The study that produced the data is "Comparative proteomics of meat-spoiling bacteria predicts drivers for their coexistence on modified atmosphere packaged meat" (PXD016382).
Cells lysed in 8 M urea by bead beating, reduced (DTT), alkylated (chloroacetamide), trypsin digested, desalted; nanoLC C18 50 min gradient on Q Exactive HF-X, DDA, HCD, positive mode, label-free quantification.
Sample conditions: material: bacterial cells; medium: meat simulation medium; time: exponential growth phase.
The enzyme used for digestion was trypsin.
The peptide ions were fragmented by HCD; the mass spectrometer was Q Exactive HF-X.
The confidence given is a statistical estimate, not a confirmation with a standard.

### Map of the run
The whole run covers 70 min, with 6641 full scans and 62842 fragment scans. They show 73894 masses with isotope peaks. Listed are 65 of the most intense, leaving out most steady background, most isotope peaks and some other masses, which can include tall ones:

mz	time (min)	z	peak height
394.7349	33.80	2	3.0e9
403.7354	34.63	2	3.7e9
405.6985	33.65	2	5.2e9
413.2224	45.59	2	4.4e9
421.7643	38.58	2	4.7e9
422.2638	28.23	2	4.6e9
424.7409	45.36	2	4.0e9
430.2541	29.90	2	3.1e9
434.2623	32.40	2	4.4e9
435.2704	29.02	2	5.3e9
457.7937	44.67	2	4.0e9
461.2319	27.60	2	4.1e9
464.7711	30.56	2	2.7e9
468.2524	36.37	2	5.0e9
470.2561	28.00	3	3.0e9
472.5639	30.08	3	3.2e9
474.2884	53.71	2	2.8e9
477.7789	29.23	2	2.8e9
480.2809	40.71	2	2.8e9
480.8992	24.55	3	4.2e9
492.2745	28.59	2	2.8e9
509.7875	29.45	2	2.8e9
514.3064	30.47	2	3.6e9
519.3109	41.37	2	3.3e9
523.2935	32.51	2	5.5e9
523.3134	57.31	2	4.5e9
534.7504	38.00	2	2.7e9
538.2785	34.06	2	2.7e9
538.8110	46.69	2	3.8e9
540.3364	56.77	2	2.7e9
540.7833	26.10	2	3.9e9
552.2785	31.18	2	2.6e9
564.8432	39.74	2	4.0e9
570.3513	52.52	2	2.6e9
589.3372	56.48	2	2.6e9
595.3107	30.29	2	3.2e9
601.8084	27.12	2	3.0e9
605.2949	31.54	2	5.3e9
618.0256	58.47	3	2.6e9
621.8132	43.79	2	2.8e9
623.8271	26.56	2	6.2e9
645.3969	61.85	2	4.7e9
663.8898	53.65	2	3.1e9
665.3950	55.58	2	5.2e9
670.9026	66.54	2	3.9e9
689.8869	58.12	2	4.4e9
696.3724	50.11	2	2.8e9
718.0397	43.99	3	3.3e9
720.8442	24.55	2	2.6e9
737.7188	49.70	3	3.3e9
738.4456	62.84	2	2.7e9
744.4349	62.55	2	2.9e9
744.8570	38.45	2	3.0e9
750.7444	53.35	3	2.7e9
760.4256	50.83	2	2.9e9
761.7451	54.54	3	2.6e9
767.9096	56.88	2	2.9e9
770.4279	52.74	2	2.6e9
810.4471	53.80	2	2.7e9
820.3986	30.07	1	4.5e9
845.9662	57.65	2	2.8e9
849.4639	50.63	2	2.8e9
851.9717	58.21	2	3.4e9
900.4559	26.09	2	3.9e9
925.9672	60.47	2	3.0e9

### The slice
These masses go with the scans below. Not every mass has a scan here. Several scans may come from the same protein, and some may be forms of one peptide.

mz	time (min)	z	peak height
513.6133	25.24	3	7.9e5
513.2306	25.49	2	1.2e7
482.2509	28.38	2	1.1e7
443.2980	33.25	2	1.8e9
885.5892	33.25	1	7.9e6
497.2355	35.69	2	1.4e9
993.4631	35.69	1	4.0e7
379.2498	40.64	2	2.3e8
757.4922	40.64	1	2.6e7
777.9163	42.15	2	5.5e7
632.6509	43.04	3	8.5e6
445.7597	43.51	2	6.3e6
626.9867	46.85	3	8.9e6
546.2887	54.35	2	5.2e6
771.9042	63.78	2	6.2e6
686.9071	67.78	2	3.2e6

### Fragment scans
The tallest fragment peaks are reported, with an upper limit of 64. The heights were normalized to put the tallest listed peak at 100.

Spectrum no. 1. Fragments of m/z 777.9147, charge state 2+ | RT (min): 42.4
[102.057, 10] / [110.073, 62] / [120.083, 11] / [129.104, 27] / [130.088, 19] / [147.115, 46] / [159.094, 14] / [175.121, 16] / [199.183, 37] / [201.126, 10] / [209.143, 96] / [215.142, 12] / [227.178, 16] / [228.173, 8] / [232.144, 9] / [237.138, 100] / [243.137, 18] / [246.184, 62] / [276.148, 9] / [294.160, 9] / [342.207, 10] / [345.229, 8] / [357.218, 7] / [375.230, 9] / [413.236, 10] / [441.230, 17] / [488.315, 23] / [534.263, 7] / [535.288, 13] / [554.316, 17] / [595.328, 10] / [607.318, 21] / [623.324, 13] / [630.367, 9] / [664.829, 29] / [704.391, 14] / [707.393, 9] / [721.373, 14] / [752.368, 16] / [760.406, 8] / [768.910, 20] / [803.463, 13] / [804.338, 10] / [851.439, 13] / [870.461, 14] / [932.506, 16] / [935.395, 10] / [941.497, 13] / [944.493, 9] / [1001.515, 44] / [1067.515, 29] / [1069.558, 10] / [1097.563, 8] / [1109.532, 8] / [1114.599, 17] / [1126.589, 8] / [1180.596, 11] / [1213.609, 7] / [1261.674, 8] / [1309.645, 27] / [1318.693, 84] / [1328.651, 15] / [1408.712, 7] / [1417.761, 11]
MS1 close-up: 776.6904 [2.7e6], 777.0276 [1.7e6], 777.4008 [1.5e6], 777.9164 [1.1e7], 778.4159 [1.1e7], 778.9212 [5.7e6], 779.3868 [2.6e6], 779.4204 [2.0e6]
Assigned peaks: [(102.057, "imm. E"), (110.073, "imm. H"), (129.104, "y1-H2O+"), (130.088, "y1-NH3+"), (147.115, "y1+"), (199.183, "a2+"), (201.126, "internal VT"), (215.142, "internal LE-CO"), (227.178, "b2+"), (228.173, "y2-H2O+"), (243.137, "internal LE"), (246.184, "y2+"), (342.207, "b3+"), (357.218, "y3-H2O+"), (375.230, "y3+"), (488.315, "y4+"), (534.263, "b10++"), (535.288, "y9++"), (595.328, "a6+"), (607.318, "y11++"), (623.324, "b6+"), (664.829, "y12++"), (704.391, "y6+"), (721.373, "y13++"), (752.368, "b7+"), (768.910, "precursor-H2O++"), (803.463, "y7+"), (851.439, "b8+"), (932.506, "y8+"), (1067.515, "b10+"), (1069.558, "y9+"), (1126.589, "y10+"), (1180.596, "b11+"), (1309.645, "b12+"), (1328.651, "y12+"), (1408.712, "b13+")]
Proposed peptide: LLDSGHEVTDLEVK
Confidence: secure
From: Phospholipase (RAK27_09735, A0AAW9K397)
Looks chimeric with: HVGFIGGQEGEVIGR [z=2] - y1+ 175.121, y2+ 232.144, b2+ 237.138, b3+ 294.160, y3+ 345.229, b4+ 441.230, b5+ 554.316, y6+ 630.367, y9+ 944.493, y10+ 1001.515, y11+ 1114.599, y12+ 1261.674, y13+ 1318.693, y14+ 1417.761

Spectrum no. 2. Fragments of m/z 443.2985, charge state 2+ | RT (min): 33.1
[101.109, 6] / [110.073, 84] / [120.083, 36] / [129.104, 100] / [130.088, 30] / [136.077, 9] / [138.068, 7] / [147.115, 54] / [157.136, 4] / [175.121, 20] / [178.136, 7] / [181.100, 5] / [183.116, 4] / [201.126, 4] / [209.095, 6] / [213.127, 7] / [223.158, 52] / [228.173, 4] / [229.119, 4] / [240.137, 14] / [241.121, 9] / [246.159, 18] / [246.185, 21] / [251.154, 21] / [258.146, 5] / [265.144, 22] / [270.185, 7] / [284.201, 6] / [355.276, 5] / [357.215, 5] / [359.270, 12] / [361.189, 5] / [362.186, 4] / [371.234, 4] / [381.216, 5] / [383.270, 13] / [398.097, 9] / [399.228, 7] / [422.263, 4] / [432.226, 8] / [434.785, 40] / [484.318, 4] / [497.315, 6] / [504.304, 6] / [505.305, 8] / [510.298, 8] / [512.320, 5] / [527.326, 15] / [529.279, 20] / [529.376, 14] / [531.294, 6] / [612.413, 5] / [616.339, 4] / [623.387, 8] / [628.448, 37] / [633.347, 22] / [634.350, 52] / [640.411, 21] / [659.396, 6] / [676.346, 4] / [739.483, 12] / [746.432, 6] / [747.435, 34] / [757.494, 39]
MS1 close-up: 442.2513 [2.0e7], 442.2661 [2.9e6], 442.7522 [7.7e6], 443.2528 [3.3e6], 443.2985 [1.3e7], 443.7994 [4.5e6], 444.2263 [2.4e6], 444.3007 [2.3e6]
Assigned peaks: [(101.109, "a1+"), (129.104, "y1-H2O+"), (130.088, "y1-NH3+"), (147.115, "y1+"), (228.173, "y2-H2O+"), (240.137, "b2-H2O+"), (241.121, "b2-NH3+"), (246.185, "y2+"), (258.146, "b2+"), (270.185, "internal VGI"), (284.201, "internal GIL"), (357.215, "b3+"), (359.270, "y3+"), (383.270, "internal VGIL"), (399.228, "internal EVGI"), (434.785, "precursor-NH3++"), (510.298, "b5-NH3+"), (527.326, "b5+"), (529.376, "y5+"), (612.413, "a6+"), (623.387, "b6-NH3+"), (628.448, "y6+"), (640.411, "b6+"), (739.483, "b7+"), (757.494, "y7+")]
Proposed peptide: KEVGILVK
Confidence: secure
From: Small ribosomal subunit protein uS2 (rpsB, A0AAW9K438)

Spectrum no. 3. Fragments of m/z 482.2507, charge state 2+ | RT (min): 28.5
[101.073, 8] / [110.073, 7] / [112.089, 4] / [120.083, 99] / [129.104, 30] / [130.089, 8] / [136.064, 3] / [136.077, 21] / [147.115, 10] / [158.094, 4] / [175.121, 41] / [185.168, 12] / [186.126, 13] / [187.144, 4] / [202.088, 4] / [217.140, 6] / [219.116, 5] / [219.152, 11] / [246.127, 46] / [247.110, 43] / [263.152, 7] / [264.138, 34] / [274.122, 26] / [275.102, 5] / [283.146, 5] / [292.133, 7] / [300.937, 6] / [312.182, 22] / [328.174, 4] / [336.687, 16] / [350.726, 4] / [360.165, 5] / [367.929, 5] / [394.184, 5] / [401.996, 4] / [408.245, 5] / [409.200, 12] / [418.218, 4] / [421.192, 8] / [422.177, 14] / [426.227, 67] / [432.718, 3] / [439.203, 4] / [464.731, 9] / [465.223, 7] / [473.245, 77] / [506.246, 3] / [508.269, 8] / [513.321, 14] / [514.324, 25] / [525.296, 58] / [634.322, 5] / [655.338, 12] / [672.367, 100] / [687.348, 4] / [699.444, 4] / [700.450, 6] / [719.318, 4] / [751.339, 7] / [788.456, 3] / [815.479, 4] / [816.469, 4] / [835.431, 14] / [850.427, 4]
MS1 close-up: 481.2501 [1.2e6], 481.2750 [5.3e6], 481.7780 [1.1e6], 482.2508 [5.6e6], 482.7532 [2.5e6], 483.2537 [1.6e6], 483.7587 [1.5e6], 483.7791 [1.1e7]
Assigned peaks: [(101.073, "a1+"), (110.073, "imm. H"), (112.089, "imm. R-NH3"), (120.083, "imm. F"), (136.077, "imm. Y"), (158.094, "y1-NH3+"), (175.121, "y1+"), (263.152, "y4++"), (264.138, "a2+"), (274.122, "b2-H2O+"), (292.133, "b2+"), (312.182, "y2+"), (328.174, "y5-NH3++"), (336.687, "y5++"), (409.200, "y3-NH3+"), (418.218, "y6++"), (421.192, "b3-H2O+"), (422.177, "b3-NH3+"), (426.227, "y3+"), (439.203, "b3+"), (473.245, "precursor-H2O++"), (508.269, "y4-NH3+"), (525.296, "y4+"), (655.338, "y5-NH3+"), (672.367, "y5+"), (835.431, "y6+")]
Proposed peptide: QYFVNHR
Confidence: secure
From: Small ribosomal subunit protein uS2 (rpsB, A0AAW9K438)

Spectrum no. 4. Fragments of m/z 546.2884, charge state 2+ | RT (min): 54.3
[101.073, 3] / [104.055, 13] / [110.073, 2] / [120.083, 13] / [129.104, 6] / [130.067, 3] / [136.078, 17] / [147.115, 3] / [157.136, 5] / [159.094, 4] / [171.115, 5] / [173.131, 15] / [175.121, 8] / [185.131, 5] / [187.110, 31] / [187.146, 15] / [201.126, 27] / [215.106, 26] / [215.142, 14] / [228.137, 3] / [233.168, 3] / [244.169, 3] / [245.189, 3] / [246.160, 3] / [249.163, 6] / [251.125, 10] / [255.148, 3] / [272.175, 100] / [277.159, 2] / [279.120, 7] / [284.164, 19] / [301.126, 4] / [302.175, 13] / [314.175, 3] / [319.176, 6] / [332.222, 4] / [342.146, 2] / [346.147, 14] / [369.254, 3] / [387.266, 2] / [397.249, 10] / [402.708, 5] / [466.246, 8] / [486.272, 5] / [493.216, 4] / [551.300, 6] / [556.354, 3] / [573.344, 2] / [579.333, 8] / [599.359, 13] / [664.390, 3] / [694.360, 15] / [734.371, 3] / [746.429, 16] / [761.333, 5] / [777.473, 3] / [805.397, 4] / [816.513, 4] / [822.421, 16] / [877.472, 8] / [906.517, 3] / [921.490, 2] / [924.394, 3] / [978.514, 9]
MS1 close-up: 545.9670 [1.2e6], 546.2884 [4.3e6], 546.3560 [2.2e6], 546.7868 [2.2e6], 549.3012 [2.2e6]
Assigned peaks: [(104.055, "imm. M"), (120.083, "imm. F"), (175.121, "y1+"), (187.110, "a2+"), (215.106, "b2+"), (251.125, "internal MF-CO"), (255.148, "y2-NH3+"), (272.175, "y2+"), (279.120, "internal MF"), (346.147, "b3+"), (486.272, "y4+"), (493.216, "b4+"), (599.359, "y5+"), (746.429, "y6+"), (877.472, "y7+")]
Proposed peptide: DVMFIVDPR
Confidence: secure
From: Small ribosomal subunit protein uS2 (rpsB, A0AAW9K438)

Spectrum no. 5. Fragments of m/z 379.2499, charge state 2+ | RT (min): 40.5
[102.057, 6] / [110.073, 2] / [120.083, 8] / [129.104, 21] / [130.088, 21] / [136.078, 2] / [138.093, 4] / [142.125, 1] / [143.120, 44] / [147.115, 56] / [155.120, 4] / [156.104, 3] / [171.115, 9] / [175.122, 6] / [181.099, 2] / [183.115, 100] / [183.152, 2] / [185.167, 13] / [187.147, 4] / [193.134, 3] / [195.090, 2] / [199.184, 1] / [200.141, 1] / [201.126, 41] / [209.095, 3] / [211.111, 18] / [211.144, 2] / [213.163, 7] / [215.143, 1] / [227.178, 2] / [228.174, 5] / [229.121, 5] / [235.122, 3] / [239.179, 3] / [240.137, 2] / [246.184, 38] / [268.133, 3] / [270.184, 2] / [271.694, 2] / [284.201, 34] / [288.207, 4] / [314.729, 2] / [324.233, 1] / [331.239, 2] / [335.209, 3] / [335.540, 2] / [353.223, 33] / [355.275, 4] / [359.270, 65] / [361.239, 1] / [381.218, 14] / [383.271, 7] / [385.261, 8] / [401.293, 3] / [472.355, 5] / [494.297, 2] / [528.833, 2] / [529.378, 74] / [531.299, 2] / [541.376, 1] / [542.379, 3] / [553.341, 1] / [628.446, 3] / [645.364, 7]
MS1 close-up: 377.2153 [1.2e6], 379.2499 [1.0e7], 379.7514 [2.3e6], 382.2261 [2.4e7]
Relative to scan 2, the neutral mass is about 128.10 Da lighter. Recurring here: scan 2's y1+, y2+, y3+, y5+ and y6+. Shifted by that mass: that scan's b3+ to 229.121 (b2+ here).
Assigned peaks: [(102.057, "a1+"), (129.104, "y1-H2O+"), (130.088, "y1-NH3+"), (143.120, "internal GI-CO"), (147.115, "y1+"), (171.115, "internal GI"), (185.167, "internal LV-CO"), (199.184, "internal IL-CO"), (201.126, "a2+"), (211.111, "b2-H2O+"), (213.163, "internal LV"), (227.178, "internal IL"), (228.174, "y2-H2O+"), (229.121, "b2+"), (246.184, "y2+"), (268.133, "b3-H2O+"), (270.184, "internal VGI"), (284.201, "internal GIL"), (314.729, "y6++"), (359.270, "y3+"), (381.218, "b4-H2O+"), (383.271, "internal VGIL"), (472.355, "y4+"), (529.378, "y5+"), (628.446, "y6+")]
Proposed peptide: EVGILVK
Confidence: secure
From: Small ribosomal subunit protein uS2 (rpsB, A0AAW9K438)

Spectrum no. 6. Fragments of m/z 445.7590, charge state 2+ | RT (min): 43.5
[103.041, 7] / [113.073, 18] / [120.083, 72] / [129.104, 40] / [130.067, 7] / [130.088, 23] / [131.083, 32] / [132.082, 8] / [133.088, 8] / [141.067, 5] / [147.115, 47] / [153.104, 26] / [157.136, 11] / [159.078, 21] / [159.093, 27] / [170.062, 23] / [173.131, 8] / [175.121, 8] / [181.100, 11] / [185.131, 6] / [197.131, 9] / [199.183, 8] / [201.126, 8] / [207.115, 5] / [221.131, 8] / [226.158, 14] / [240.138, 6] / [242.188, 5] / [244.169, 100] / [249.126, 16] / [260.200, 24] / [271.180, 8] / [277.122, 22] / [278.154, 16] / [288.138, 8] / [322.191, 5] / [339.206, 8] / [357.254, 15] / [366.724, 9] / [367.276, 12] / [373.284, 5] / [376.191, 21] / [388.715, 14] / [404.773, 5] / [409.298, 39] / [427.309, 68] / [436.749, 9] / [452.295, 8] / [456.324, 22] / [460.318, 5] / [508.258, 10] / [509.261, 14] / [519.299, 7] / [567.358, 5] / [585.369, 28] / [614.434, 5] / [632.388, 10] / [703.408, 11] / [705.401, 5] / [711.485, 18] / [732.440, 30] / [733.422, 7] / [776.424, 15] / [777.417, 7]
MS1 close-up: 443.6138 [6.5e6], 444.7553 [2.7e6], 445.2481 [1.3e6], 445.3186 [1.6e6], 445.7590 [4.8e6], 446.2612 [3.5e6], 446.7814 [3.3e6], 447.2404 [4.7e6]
Assigned peaks: [(120.083, "imm. F"), (129.104, "y1-H2O+"), (130.088, "y1-NH3+"), (131.083, "a2+"), (141.067, "b2-H2O+"), (147.115, "y1+"), (159.078, "b2+"), (221.131, "internal TF-CO"), (226.158, "y2-H2O+"), (244.169, "y2+"), (249.126, "internal TF"), (277.122, "internal FE"), (278.154, "a3+"), (288.138, "b3-H2O+"), (357.254, "y3+"), (366.724, "y6++"), (376.191, "internal FEV"), (436.749, "precursor-H2O++"), (456.324, "y4+"), (567.358, "y5-H2O+"), (585.369, "y5+"), (732.440, "y6+")]
Proposed peptide: GTFEVLPK
Confidence: secure
From: Small ribosomal subunit protein uS2 (rpsB, A0AAW9K438)

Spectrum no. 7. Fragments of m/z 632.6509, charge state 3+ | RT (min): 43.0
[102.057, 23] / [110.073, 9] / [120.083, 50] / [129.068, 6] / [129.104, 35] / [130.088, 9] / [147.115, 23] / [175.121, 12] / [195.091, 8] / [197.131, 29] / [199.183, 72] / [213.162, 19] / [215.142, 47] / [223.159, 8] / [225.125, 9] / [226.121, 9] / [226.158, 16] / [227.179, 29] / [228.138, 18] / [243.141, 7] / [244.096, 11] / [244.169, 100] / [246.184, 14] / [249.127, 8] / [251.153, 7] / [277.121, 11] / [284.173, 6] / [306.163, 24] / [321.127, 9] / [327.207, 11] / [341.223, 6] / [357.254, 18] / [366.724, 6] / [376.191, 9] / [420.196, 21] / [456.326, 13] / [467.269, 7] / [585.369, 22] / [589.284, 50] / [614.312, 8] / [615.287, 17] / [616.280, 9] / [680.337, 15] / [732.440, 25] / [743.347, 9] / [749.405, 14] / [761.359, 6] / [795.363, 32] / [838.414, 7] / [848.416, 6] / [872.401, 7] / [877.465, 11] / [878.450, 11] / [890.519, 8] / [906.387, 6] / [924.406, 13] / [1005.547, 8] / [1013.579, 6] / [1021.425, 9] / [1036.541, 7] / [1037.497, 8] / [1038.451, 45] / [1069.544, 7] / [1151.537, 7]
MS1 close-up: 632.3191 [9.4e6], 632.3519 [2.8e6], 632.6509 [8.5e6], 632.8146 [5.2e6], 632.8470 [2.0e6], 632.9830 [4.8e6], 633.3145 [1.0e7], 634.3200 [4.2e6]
Assigned peaks: [(102.057, "a1+"), (120.083, "imm. F"), (129.104, "y1-H2O+"), (130.088, "y1-NH3+"), (147.115, "y1+"), (215.142, "a2+"), (225.125, "b2-H2O+"), (226.158, "y2-H2O+"), (243.141, "b4++"), (244.169, "y2+"), (357.254, "y3+"), (366.724, "y6++"), (376.191, "internal FEV"), (456.326, "y4+"), (467.269, "b4-H2O+"), (585.369, "y5+"), (614.312, "b5-H2O+"), (615.287, "b5-NH3+"), (732.440, "y6+"), (743.347, "b6-H2O+"), (761.359, "b6+"), (872.401, "b7-H2O+"), (890.519, "y8+"), (1005.547, "y9+")]
Proposed peptide: EINKM[Oxidation]EEDGTFEVLPK as its M+1 isotope
Confidence: secure
From: Small ribosomal subunit protein uS2 (rpsB, A0AAW9K438)

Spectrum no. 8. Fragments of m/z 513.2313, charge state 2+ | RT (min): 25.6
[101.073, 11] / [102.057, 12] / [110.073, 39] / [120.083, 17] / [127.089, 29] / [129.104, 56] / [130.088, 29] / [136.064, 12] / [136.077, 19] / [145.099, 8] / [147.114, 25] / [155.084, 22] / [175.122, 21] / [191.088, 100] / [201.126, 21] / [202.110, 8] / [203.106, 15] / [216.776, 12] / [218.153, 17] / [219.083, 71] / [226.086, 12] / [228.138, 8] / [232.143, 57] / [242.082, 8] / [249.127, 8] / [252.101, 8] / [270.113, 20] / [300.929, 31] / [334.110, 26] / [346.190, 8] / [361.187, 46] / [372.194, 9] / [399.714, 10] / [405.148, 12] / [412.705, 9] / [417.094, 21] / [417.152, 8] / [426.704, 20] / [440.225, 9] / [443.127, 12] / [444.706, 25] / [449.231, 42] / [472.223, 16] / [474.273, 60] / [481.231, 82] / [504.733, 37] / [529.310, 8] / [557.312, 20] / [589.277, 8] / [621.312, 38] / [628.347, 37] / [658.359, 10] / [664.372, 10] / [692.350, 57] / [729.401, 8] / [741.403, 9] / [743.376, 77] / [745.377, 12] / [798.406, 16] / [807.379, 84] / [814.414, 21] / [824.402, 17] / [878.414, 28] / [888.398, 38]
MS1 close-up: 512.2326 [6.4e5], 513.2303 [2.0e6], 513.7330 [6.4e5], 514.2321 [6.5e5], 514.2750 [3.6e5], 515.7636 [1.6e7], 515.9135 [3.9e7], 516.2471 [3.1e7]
Assigned peaks: [(102.057, "imm. E"), (155.084, "b2-CH4SO+"), (175.122, "y1+"), (191.088, "a2+"), (219.083, "b2+"), (232.143, "y2+"), (270.113, "b3-CH4SO+"), (334.110, "b3+"), (361.187, "y3+"), (405.148, "b4+"), (474.273, "y4+"), (481.231, "precursor-CH4SO++"), (557.312, "y5-CH4SO+"), (621.312, "y5+"), (628.347, "y6-CH4SO+"), (692.350, "y6+"), (743.376, "y7-CH4SO+"), (807.379, "y7+"), (814.414, "y8-CH4SO+"), (878.414, "y8+")]
Proposed peptide: M[Oxidation]ADAM[Oxidation]IEGR
Confidence: secure
From: Small ribosomal subunit protein uS2 (rpsB, A0AAW9K438)

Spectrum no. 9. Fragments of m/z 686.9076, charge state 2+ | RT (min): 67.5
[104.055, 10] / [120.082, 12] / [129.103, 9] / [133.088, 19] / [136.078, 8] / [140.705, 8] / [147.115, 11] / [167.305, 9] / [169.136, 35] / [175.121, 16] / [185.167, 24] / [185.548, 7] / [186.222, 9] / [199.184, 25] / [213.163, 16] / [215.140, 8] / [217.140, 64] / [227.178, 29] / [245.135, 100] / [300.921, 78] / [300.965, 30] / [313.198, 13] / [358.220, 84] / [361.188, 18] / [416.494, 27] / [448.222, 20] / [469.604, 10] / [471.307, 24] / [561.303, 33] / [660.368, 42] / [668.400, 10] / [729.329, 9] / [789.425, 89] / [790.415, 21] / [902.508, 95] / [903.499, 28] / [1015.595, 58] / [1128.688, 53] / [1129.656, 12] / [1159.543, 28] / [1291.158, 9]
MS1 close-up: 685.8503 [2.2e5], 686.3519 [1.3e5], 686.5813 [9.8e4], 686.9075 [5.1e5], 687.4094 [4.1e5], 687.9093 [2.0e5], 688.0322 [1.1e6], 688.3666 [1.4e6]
Assigned peaks: no assignments
Proposed peptide: not identified

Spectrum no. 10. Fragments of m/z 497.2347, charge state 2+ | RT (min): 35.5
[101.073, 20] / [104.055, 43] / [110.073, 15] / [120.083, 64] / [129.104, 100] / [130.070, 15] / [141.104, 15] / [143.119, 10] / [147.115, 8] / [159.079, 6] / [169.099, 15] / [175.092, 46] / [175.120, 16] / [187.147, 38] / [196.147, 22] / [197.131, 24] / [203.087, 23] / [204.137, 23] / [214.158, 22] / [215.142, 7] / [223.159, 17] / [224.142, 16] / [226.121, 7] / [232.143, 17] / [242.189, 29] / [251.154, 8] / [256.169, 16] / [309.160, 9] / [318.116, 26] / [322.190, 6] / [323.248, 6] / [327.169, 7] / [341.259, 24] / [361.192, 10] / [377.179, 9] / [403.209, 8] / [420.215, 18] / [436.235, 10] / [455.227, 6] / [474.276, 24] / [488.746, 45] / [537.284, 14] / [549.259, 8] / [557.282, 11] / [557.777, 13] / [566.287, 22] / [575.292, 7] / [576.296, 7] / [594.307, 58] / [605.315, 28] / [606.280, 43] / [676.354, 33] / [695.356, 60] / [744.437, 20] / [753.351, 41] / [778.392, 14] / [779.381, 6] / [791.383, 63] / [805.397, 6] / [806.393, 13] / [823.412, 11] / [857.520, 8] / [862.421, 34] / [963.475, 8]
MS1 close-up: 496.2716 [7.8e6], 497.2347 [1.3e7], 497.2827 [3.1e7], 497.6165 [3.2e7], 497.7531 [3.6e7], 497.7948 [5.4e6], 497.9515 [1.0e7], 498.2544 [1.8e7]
Compared with scan 8, this peptide measures about 31.99 Da lighter. Recurring here: that scan's y1+, y2+ and y4+.
Assigned peaks: [(104.055, "imm. M"), (175.092, "a2+"), (175.120, "y1+"), (203.087, "b2+"), (232.143, "y2+"), (318.116, "b3+"), (474.276, "y4+"), (605.315, "y5+"), (676.354, "y6+"), (791.383, "y7+"), (862.421, "y8+")]
Proposed peptide: MADAMIEGR
Confidence: secure
From: Small ribosomal subunit protein uS2 (rpsB, A0AAW9K438)
Looks chimeric with: LKVPAGTQTGTNFR [z=3] - b2+ 242.189, y2+ 322.190, b3+ 341.259, y3+ 436.235, y4+ 537.284, y5+ 594.307, y6+ 695.356, y7+ 823.412

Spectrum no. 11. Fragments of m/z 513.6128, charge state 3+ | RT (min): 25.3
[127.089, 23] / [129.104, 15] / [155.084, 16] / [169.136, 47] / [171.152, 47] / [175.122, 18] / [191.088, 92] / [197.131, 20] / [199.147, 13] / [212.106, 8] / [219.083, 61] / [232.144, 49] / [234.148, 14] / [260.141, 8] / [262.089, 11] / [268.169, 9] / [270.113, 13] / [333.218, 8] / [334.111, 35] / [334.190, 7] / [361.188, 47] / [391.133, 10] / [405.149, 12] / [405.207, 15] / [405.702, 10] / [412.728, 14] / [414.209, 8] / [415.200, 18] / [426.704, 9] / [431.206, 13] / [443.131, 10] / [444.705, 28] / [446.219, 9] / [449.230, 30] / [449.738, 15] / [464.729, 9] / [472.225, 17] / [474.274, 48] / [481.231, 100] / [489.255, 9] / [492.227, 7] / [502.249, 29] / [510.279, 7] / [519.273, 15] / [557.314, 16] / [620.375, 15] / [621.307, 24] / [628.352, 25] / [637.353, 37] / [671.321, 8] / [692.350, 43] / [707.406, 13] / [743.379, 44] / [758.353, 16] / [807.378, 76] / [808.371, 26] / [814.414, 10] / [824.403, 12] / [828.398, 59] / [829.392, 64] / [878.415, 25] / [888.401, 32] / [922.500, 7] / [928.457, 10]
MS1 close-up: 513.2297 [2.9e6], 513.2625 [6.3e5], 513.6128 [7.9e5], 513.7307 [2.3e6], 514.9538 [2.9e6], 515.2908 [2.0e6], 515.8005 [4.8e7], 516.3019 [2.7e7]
Assigned peaks: [(175.122, "y1+"), (232.144, "y2+"), (334.111, "internal DAM[Oxidation]"), (361.188, "y3+"), (405.149, "internal ADAM[Oxidation]"), (474.274, "y4+"), (557.314, "y5-CH4SO+"), (621.307, "y5+"), (628.352, "y6-CH4SO+"), (692.350, "y6+"), (743.379, "y7-CH4SO+"), (807.378, "y7+"), (814.414, "y8-CH4SO+"), (878.415, "y8+")]
Proposed peptide: LLTAKMADAM[Oxidation]IEGR as its M+3 isotope
Confidence: secure
From: Small ribosomal subunit protein uS2 (rpsB, A0AAW9K438)

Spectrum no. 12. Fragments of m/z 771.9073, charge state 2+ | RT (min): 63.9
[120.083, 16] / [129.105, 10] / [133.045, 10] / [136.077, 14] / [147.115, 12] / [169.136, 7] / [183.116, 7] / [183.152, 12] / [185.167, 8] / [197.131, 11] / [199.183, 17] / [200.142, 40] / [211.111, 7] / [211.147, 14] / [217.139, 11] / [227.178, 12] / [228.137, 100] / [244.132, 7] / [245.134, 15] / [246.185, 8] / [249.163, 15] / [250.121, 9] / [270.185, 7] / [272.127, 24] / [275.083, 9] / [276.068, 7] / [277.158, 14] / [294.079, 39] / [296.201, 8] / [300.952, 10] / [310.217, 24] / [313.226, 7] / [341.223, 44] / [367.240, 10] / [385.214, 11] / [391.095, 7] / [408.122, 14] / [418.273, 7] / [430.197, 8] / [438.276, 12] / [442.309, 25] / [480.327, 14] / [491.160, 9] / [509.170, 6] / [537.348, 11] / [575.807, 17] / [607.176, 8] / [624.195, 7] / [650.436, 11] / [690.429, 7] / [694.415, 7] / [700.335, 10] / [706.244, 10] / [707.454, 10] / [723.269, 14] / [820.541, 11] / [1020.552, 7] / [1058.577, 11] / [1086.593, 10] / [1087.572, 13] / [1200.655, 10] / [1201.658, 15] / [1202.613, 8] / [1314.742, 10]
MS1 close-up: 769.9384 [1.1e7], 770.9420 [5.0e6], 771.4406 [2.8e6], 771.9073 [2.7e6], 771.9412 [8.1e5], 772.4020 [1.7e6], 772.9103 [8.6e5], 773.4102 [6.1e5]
Assigned peaks: [(133.045, "imm. C(cam)"), (183.152, "internal IP-CO"), (200.142, "a2+"), (211.111, "b2-NH3+"), (211.147, "internal IP"), (228.137, "b2+"), (270.185, "internal IVG"), (275.083, "internal NC[Carbamidomethyl]"), (276.068, "y2-H2O+"), (294.079, "y2+"), (310.217, "internal PIV"), (313.226, "a3+"), (341.223, "b3+"), (367.240, "internal PIVG"), (385.214, "internal GIVD"), (391.095, "y3-NH3+"), (408.122, "y3+"), (430.197, "internal VDTN"), (438.276, "b4+"), (480.327, "internal PIVGI"), (491.160, "y4-H2O+"), (509.170, "y4+"), (607.176, "y5-NH3+"), (624.195, "y5+"), (650.436, "b6+"), (690.429, "b7-NH3+"), (706.244, "y6-NH3+"), (707.454, "b7+"), (723.269, "y6+"), (820.541, "b8+")]
Proposed peptide: LNIPIVGIVDTNC[Carbamidomethyl]D
Confidence: secure
From: Small ribosomal subunit protein uS2 (rpsB, A0AAW9K438)

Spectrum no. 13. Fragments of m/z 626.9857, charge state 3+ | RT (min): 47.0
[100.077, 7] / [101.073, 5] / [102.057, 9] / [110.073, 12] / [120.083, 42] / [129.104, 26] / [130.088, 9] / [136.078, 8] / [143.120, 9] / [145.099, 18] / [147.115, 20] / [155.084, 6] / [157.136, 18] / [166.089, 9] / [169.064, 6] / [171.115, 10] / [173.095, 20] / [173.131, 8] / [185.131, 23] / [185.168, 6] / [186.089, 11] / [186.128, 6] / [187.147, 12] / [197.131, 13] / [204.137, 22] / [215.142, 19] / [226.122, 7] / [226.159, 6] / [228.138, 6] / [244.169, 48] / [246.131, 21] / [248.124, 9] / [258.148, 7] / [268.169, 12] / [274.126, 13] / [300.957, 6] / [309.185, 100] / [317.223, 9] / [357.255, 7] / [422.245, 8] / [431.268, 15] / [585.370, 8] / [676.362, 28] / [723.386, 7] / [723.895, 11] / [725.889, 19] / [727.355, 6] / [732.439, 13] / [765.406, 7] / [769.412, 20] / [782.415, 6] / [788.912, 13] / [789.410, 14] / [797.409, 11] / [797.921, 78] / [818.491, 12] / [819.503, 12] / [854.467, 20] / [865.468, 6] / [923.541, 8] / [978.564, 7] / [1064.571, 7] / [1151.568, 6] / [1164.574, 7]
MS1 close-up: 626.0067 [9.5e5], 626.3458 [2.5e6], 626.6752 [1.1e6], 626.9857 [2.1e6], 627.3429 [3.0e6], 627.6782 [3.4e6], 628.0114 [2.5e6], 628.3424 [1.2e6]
Against scan 6, this peptide measures about 988.43 Da heavier. The peaks in common include that scan's y1+, y2+, y3+, y5+ and y6+.
Assigned peaks: [(102.057, "a1+"), (120.083, "imm. F"), (129.104, "y1-H2O+"), (130.088, "y1-NH3+"), (147.115, "y1+"), (215.142, "a2+"), (226.159, "y2-H2O+"), (244.169, "y2+"), (357.255, "y3+"), (585.370, "y5+"), (727.355, "b6-H2O+"), (732.439, "y6+")]
Proposed peptide: EINKMEEDGTFEVLPK
Confidence: probable
From: Small ribosomal subunit protein uS2 (rpsB, A0AAW9K438)

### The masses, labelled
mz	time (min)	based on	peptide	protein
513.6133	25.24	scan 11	LLTAKMADAM[Oxidation]IEGR as its M+3 isotope	rpsB
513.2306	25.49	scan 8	M[Oxidation]ADAM[Oxidation]IEGR	rpsB
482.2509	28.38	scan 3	QYFVNHR	rpsB
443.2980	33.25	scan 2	KEVGILVK	rpsB
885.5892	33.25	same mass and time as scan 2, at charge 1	KEVGILVK	rpsB
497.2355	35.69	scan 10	MADAMIEGR	rpsB
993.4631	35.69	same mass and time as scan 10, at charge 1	MADAMIEGR	rpsB
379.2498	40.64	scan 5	EVGILVK	rpsB
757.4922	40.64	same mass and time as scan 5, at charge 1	EVGILVK	rpsB
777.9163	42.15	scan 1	LLDSGHEVTDLEVK	Phospholipase (A0AAW9K397)
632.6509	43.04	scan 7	EINKM[Oxidation]EEDGTFEVLPK as its M+1 isotope	rpsB
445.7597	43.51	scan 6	GTFEVLPK	rpsB
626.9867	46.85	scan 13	EINKMEEDGTFEVLPK	rpsB
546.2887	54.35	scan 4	DVMFIVDPR	rpsB
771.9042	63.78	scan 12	LNIPIVGIVDTNC[Carbamidomethyl]D	rpsB
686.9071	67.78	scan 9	unassigned	-

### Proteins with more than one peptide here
- Scans 2, 3, 4, 5, 6, 7, 8, 10, 11, 12 and 13: 9 peptides of Small ribosomal subunit protein uS2 (rpsB, A0AAW9K438). These scans cover residues 89-95, 116-139, 159-167, 179-192 and 212-225 of its 264 residues.